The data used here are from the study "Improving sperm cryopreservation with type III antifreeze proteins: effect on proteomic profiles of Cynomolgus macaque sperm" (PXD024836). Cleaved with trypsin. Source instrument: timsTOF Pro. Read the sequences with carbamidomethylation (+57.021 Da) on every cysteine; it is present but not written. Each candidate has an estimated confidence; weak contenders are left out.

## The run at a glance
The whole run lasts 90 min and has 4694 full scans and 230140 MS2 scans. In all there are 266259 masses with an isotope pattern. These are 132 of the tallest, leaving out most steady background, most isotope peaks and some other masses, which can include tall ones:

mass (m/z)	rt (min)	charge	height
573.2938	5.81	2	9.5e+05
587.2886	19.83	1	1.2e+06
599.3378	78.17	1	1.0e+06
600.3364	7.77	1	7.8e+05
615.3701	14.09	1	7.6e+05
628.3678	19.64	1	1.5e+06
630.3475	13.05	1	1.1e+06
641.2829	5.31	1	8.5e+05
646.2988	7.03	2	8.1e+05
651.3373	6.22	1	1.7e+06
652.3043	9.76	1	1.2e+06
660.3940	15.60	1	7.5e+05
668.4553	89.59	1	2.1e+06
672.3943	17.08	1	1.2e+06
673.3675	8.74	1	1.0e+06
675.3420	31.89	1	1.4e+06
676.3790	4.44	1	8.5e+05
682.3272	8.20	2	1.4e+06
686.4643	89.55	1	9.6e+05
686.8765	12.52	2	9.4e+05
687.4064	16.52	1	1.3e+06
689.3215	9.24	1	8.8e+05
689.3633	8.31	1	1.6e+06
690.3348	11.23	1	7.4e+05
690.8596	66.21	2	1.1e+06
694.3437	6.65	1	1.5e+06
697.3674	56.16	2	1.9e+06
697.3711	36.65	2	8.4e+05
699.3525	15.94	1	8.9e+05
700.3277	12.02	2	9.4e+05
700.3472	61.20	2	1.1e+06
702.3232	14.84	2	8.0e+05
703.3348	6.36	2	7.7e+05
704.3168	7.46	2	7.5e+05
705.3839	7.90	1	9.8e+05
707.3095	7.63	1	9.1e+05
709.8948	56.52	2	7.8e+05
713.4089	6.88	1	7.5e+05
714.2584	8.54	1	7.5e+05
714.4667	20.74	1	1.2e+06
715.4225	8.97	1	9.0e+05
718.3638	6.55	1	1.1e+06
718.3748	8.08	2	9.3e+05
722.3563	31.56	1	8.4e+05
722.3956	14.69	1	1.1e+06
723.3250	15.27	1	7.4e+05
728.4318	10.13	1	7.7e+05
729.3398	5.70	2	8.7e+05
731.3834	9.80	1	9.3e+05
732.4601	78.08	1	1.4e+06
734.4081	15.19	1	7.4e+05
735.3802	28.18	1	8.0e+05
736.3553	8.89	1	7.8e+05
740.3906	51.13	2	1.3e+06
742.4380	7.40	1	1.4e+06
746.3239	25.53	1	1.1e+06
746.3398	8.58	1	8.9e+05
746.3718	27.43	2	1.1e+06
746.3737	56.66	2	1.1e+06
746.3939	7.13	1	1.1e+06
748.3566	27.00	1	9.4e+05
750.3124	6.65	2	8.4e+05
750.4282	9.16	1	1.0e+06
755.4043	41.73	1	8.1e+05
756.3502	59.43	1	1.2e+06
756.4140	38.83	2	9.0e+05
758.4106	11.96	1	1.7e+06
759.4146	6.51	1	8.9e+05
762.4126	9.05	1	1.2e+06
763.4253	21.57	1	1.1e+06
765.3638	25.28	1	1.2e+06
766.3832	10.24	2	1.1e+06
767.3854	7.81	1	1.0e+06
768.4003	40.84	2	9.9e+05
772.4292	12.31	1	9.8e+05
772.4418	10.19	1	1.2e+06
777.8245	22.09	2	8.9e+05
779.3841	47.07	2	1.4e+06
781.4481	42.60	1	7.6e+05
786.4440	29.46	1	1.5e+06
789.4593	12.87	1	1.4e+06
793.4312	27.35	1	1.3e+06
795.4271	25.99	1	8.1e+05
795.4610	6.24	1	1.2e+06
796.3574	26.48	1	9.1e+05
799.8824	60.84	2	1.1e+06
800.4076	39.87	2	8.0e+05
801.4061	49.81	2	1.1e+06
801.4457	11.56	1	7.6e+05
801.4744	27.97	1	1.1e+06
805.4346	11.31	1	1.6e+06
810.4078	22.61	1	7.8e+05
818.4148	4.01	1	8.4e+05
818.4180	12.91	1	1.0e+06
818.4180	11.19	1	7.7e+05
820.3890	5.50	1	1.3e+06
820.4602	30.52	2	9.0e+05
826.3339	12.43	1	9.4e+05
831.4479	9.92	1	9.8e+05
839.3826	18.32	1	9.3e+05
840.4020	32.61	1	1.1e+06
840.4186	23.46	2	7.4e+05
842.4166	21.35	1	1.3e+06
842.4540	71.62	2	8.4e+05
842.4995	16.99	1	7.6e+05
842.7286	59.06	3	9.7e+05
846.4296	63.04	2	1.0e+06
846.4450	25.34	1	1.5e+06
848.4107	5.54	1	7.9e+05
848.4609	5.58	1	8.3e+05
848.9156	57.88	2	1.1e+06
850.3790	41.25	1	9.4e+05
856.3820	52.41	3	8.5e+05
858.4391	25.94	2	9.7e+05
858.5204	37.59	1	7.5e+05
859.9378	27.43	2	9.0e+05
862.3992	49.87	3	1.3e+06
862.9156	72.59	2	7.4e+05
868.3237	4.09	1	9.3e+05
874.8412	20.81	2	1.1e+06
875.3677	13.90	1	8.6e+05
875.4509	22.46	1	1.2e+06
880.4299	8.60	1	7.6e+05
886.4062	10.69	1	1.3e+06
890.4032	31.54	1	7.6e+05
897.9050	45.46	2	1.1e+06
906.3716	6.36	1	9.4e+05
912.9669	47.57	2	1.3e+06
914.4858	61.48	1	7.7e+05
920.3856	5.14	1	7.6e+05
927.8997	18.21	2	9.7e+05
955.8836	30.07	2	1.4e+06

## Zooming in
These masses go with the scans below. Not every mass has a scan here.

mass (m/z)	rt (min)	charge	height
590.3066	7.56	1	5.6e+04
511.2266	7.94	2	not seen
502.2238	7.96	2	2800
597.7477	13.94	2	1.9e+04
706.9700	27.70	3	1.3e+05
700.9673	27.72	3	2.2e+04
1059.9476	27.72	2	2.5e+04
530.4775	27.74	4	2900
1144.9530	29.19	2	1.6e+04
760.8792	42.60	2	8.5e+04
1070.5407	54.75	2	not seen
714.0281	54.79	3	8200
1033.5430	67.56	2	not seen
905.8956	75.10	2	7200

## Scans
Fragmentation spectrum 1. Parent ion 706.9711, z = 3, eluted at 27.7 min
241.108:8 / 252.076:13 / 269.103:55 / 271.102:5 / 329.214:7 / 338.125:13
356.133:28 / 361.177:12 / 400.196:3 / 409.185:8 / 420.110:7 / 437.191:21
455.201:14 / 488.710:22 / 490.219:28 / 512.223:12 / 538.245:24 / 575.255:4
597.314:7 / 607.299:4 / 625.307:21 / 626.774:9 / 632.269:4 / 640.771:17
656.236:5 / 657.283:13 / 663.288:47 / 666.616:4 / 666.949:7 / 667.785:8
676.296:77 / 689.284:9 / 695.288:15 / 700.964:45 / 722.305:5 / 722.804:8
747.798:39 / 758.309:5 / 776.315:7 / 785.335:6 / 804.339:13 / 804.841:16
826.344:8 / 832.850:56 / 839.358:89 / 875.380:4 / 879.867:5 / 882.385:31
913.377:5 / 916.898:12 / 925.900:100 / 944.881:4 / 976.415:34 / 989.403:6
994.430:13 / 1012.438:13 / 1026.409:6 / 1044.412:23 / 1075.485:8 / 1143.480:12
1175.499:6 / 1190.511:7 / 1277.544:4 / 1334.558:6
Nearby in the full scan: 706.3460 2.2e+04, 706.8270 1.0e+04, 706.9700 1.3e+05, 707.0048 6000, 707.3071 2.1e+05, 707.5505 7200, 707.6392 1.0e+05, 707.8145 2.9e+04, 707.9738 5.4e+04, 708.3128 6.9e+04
Hits:
  MHSVGICGSDVHYWEEGR - confident
Labelled peaks: 361.177 y3, 490.219 y4, 676.296 y5, 839.358 y6, 976.415 y7, 488.710 y7(2+), 1075.485 y8, 538.245 y8(2+), 1190.511 y9, 1277.544 y10, 1334.558 y11, 667.785 y11(2+), 747.798 y12(2+), 804.339 y13(2+), 832.850 y14(2+), 882.385 y15(2+), 925.900 y16(2+), 994.430 y17(2+), 663.288 y17(3+), 269.103 b2, 356.133 b3, 455.201 b4, 512.223 b5, 625.307 b6, 785.335 b7, 1044.412 b10, 1143.480 b11, 640.771 b12(2+), 722.305 b13(2+), 879.867 b15(2+), 916.898 y16-H2O(2+), 338.125 b3-H2O, 437.191 b4-H2O, 607.299 b6-H2O, 1026.409 b10-H2O, 241.108 a2, 597.314 a6, 700.964 p-H2O(3+), 400.196 int(VHY), 722.804 b13(2+) M+1, 804.841 y13(2+) M+1

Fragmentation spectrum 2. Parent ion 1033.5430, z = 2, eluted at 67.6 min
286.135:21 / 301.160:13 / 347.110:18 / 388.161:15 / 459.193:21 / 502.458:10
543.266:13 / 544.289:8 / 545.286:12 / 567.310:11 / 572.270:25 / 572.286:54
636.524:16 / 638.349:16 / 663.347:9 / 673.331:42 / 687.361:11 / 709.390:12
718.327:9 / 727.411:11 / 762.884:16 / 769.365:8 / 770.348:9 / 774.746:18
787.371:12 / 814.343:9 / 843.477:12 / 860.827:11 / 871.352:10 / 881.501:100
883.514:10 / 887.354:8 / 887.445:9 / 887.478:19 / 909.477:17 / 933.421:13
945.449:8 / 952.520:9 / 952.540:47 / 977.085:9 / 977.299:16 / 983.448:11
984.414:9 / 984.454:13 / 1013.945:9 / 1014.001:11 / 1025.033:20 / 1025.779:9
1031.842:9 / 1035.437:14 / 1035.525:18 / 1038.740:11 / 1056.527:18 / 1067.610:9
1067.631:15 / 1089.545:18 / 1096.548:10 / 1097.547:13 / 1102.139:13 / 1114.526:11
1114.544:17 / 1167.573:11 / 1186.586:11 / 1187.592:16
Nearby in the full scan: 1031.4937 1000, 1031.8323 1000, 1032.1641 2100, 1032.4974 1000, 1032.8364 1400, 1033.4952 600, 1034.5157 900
Hits:
  ANCIITNDVLAPAVDAIAPK - fairly confident
Labelled peaks: 881.501 y9, 952.540 y10, 459.193 b4, 572.286 b5, 673.331 b6, 787.371 b7, 1114.544 b10, 769.365 b7-H2O, 770.348 b7-NH3, 983.448 b9-H2O, 984.454 b9-NH3, 1096.548 b10-H2O, 1167.573 b11-H2O, 544.289 a5, 1025.033 p-NH3(2+), 388.161 int(NCI), 567.310 int(PAVDAI), 1097.547 b10-H2O M+1

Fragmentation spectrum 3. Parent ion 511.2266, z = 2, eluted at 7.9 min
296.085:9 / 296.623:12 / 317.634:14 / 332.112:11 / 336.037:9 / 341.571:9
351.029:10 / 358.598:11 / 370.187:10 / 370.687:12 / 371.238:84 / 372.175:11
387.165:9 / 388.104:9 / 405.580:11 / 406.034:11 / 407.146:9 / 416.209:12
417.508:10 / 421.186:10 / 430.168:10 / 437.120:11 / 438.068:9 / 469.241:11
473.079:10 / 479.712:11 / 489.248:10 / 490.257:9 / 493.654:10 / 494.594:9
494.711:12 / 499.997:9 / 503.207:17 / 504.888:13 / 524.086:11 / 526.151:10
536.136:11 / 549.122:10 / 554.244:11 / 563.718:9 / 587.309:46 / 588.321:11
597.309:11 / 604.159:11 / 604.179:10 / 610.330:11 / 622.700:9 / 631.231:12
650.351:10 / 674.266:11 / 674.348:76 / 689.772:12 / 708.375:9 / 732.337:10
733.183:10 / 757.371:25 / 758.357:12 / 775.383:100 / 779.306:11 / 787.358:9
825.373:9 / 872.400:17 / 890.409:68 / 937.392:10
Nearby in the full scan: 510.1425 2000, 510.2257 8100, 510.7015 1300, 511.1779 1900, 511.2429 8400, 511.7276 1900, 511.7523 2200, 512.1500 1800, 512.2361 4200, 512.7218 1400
Hits:
  MDTSTDPVR - confident
Labelled peaks: 371.238 y3, 587.309 y5, 674.348 y6, 775.383 y7, 890.409 y8, 469.241 y4-NH3, 757.371 y7-H2O, 758.357 y7-NH3, 872.400 y8-H2O

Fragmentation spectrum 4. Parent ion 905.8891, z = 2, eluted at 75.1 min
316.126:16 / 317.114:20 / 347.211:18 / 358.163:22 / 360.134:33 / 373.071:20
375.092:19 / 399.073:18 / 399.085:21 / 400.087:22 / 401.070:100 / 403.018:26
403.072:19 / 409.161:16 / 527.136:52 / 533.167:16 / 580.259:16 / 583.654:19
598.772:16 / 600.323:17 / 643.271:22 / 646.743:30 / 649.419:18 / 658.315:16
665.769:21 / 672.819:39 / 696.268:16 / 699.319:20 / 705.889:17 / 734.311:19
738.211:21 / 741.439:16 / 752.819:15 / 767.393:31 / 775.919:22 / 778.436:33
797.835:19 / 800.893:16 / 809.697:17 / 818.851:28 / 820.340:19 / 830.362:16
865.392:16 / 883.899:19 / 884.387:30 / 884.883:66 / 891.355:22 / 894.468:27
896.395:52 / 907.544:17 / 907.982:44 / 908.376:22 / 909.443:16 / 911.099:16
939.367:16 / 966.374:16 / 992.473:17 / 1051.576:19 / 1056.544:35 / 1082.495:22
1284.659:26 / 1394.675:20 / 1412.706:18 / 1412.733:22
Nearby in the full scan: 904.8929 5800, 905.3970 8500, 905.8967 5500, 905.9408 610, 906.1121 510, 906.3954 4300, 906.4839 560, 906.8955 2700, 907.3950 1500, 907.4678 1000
Hits:
  WETKNCSIGSTNADDI - tentative
Labelled peaks: 992.473 y10, 316.126 b2

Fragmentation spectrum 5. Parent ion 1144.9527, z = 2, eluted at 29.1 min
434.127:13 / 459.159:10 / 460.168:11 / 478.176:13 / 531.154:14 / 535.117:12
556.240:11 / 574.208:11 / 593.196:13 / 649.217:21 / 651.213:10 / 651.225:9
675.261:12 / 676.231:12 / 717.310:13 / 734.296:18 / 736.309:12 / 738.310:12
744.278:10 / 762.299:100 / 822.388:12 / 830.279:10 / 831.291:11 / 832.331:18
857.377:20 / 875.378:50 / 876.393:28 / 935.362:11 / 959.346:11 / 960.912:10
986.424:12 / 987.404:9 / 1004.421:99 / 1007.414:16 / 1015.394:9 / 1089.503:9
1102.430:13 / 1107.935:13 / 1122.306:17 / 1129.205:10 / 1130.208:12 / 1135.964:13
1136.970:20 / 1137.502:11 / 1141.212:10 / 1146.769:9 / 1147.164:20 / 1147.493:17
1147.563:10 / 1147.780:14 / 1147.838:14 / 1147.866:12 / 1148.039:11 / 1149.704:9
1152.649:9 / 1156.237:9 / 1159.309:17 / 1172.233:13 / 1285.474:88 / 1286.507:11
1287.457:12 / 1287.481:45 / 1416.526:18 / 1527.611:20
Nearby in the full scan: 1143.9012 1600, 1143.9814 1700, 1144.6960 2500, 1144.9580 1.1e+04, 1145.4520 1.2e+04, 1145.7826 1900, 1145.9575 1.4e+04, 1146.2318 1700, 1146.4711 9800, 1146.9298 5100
Hits:
  SATCGN[Deamidated]GILEPTEQCDCGYR - fairly confident
Labelled peaks: 830.279 y6, 1285.474 y10, 1527.611 y12, 1015.394 y17(2+), 649.217 b7, 762.299 b8, 875.378 b9, 1004.421 b10, 459.159 b5-H2O, 857.377 b9-H2O, 986.424 b10-H2O, 987.404 b10-NH3, 434.127 int(TCGN[Deamidated])

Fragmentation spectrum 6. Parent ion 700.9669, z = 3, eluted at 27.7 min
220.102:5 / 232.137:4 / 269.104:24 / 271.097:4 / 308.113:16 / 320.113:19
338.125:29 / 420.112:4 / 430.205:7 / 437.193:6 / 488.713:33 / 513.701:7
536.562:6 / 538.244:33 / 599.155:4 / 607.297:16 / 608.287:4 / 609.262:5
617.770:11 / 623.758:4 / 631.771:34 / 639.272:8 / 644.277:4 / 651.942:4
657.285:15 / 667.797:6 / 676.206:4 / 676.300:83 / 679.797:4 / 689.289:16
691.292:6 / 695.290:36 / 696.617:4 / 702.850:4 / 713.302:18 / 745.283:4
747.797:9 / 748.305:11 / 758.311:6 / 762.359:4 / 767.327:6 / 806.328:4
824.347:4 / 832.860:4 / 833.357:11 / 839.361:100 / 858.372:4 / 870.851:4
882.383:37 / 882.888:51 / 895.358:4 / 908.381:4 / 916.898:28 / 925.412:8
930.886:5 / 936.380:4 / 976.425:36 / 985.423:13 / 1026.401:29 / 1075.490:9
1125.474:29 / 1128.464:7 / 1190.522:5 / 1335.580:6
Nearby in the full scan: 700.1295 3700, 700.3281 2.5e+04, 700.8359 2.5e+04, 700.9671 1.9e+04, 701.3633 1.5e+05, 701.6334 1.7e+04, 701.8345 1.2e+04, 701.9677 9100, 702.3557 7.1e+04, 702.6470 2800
Relative to scan 1, this peptide measures about 18.01 Da lighter. The peaks in common include that scan's y7(2+), y8, y8(2+), y9, y11(2+), y12(2+), y14(2+) and y15(2+). Moved by the same mass: that scan's b3 to 338.125, b4 to 437.193, b6 to 607.297, b7 to 767.327, b10 to 1026.401.
Hits:
  MHS[Dehydrated]VGICGSDVHYWEEGR - fairly confident
Labelled peaks: 232.137 y2, 676.300 y5, 839.361 y6, 976.425 y7, 488.713 y7(2+), 1075.490 y8, 538.244 y8(2+), 1190.522 y9, 639.272 y10(2+), 667.797 y11(2+), 747.797 y12(2+), 832.860 y14(2+), 882.383 y15(2+), 916.898 y16(2+), 985.423 y17(2+), 657.285 y17(3+), 269.104 b2, 338.125 b3, 437.193 b4, 607.297 b6, 767.327 b7, 824.347 b8, 1026.401 b10, 513.701 b10(2+), 1125.474 b11, 631.771 b12(2+), 713.302 b13(2+), 870.851 b15(2+), 908.381 y16-NH3(2+), 320.113 b3-H2O, 806.328 b8-H2O, 695.290 p-NH3(3+), 420.112 int(CGSD), 430.205 int(VGIC), 748.305 y12(2+) M+1, 882.888 y15(2+) M+1

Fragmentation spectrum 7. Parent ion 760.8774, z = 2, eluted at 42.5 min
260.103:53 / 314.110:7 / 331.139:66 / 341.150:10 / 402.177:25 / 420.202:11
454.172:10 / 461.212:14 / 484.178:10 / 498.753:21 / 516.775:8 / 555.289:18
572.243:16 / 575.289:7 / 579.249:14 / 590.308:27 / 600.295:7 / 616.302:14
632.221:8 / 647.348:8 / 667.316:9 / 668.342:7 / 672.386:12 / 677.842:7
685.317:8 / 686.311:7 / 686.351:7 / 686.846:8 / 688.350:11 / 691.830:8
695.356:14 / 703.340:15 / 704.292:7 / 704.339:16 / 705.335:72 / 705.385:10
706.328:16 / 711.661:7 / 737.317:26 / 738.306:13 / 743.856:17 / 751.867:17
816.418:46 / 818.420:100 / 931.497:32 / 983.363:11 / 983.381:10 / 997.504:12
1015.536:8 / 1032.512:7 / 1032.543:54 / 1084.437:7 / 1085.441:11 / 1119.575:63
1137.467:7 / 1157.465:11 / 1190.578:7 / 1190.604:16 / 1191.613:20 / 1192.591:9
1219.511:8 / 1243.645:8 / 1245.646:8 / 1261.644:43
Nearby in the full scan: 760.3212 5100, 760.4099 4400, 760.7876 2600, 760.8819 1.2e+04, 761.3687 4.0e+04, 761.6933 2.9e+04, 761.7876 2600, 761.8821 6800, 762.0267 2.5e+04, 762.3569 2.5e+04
Hits:
  MQAASTLIDGLSGEK - confident
Labelled peaks: 420.202 y4, 590.308 y6, 705.335 y7, 818.420 y8, 931.497 y9, 1032.543 y10, 516.775 y10(2+), 1119.575 y11, 1190.604 y12, 1261.644 y13, 695.356 y14(2+), 260.103 b2, 331.139 b3, 402.177 b4, 703.340 b7, 816.418 b8, 1243.645 y13-H2O, 686.351 y14-H2O(2+), 686.846 y14-NH3(2+), 314.110 b3-NH3, 572.243 b6-H2O, 686.311 b7-NH3, 751.867 p-H2O(2+), 1191.613 y12 M+1

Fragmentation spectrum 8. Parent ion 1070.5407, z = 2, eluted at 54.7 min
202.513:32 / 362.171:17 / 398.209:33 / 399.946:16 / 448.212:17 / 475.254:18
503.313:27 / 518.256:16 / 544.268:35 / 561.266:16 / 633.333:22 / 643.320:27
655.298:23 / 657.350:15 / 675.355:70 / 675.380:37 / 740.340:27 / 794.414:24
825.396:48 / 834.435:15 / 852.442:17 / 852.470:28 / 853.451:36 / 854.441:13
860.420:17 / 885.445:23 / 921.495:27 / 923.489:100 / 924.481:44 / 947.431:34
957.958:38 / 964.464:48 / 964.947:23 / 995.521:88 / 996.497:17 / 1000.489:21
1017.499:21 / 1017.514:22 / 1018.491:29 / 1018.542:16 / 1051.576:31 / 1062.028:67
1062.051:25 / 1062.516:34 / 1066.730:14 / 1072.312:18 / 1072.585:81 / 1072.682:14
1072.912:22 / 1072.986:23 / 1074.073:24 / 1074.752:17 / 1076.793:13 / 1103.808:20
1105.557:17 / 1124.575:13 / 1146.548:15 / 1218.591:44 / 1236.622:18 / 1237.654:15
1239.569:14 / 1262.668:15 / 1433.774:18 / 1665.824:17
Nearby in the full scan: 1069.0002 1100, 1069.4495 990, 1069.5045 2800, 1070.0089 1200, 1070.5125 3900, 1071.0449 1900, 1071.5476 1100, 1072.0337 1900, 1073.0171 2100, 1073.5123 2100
Hits:
  IVFDSIDNLEAAPHDIGSVK - fairly confident
Labelled peaks: 503.313 y5, 852.470 y8, 923.489 y9, 1236.622 y12, 1665.824 y16, 964.464 y18(2+), 475.254 b4, 675.380 b6, 1017.514 b9, 1146.548 b10, 834.435 y8-H2O, 1105.557 y11-H2O, 544.268 b5-H2O, 657.350 b6-H2O, 1000.489 b9-NH3, 1062.028 p-NH3(2+)

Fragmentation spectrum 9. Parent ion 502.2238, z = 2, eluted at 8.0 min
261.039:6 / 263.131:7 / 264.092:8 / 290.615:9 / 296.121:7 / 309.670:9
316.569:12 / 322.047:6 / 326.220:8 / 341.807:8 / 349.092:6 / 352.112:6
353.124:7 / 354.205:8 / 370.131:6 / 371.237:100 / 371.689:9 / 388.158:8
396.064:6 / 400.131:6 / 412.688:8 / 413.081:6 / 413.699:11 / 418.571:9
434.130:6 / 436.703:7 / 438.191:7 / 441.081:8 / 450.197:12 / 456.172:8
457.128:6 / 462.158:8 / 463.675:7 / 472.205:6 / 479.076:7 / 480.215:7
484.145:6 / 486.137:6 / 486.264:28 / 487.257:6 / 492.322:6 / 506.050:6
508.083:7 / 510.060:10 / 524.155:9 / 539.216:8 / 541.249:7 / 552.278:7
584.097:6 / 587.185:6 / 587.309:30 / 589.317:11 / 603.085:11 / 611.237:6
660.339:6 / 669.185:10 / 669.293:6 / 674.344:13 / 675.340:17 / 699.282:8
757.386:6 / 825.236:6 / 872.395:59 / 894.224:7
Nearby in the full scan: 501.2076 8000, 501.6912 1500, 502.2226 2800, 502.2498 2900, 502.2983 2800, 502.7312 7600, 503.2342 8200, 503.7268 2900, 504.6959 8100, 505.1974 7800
Compared with scan 3, the neutral mass is about 18.01 Da lighter. The peaks in common include that scan's y3, y5 and y6. Moved by the same mass: that scan's y7 to 757.386, y8 to 872.395.
Hits:
  MDT[Dehydrated]STDPVR - leaning
  MD[Dehydrated]TSTDPVR - doubtful
Too few site-determining ions to place the modification firmly.
Labelled peaks, taking the likeliest candidate: 371.237 y3, 486.264 y4, 587.309 y5, 674.344 y6, 757.386 y7, 872.395 y8, 436.703 y8(2+), 354.205 y3-NH3

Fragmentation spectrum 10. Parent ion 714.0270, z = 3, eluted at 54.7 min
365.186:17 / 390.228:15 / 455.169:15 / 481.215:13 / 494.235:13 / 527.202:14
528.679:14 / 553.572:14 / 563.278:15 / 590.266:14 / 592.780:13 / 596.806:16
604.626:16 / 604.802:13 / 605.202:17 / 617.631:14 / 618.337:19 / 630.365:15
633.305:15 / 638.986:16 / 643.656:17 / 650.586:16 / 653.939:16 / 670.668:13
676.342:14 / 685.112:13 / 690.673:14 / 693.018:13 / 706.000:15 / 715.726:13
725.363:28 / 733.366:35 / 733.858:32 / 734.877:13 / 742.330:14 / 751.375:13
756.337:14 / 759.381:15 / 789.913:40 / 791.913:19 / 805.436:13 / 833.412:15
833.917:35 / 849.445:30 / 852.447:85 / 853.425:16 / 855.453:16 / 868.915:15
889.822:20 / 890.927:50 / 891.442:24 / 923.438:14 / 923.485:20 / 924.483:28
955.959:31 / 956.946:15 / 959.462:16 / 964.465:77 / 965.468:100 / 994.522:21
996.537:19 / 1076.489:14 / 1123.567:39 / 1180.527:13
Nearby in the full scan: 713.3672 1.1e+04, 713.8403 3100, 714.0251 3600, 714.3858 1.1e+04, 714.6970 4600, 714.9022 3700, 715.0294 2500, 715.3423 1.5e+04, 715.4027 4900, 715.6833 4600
Hits:
  IVFDSIDNLEAAPHDIGSVK - confident
Labelled peaks: 390.228 y4, 618.337 y6, 852.447 y8, 923.485 y9, 994.522 y10, 1123.567 y11, 733.366 y14(2+), 789.913 y15(2+), 833.412 y16(2+), 890.927 y17(2+), 964.465 y18(2+), 955.959 y18-NH3(2+)

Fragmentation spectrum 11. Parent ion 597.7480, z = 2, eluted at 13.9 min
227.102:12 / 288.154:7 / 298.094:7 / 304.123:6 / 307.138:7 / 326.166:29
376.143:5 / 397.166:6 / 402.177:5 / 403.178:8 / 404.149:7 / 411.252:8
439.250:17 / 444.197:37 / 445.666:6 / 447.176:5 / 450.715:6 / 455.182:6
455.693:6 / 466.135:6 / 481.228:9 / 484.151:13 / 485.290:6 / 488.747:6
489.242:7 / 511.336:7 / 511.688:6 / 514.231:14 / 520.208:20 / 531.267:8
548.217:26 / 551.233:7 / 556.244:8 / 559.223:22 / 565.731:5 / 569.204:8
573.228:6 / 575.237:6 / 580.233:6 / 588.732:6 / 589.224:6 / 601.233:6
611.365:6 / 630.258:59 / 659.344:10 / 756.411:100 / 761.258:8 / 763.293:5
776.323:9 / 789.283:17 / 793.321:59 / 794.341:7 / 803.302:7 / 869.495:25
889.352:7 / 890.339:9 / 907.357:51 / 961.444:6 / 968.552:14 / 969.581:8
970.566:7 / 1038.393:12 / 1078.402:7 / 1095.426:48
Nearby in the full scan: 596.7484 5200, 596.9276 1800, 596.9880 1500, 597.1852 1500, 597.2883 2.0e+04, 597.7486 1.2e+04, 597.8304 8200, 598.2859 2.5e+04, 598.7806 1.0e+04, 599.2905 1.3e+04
Hits:
  VGMNYADHCK - confident
Labelled peaks: 307.138 y2, 444.197 y3, 559.223 y4, 630.258 y5, 793.321 y6, 397.166 y6(2+), 907.357 y7, 1038.393 y8, 1095.426 y9, 548.217 y9(2+), 402.177 b4, 889.352 y7-H2O, 890.339 y7-NH3, 445.666 y7-NH3(2+), 1078.402 y9-NH3, 588.732 p-H2O(2+), 589.224 p-NH3(2+), 298.094 int(HC)

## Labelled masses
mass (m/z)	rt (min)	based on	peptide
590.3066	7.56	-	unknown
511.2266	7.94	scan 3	MDTSTDPVR
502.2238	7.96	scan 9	MDT[Dehydrated]STDPVR (site uncertain)
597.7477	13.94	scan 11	VGMNYADHCK
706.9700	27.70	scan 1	MHSVGICGSDVHYWEEGR
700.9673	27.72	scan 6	MHS[Dehydrated]VGICGSDVHYWEEGR
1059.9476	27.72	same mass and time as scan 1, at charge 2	MHSVGICGSDVHYWEEGR
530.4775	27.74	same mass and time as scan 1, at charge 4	MHSVGICGSDVHYWEEGR
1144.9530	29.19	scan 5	SATCGN[Deamidated]GILEPTEQCDCGYR
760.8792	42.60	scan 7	MQAASTLIDGLSGEK
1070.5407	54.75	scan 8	IVFDSIDNLEAAPHDIGSVK
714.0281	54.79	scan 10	IVFDSIDNLEAAPHDIGSVK
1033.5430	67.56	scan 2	ANCIITNDVLAPAVDAIAPK
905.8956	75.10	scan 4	WETKNCSIGSTNADDI (uncertain)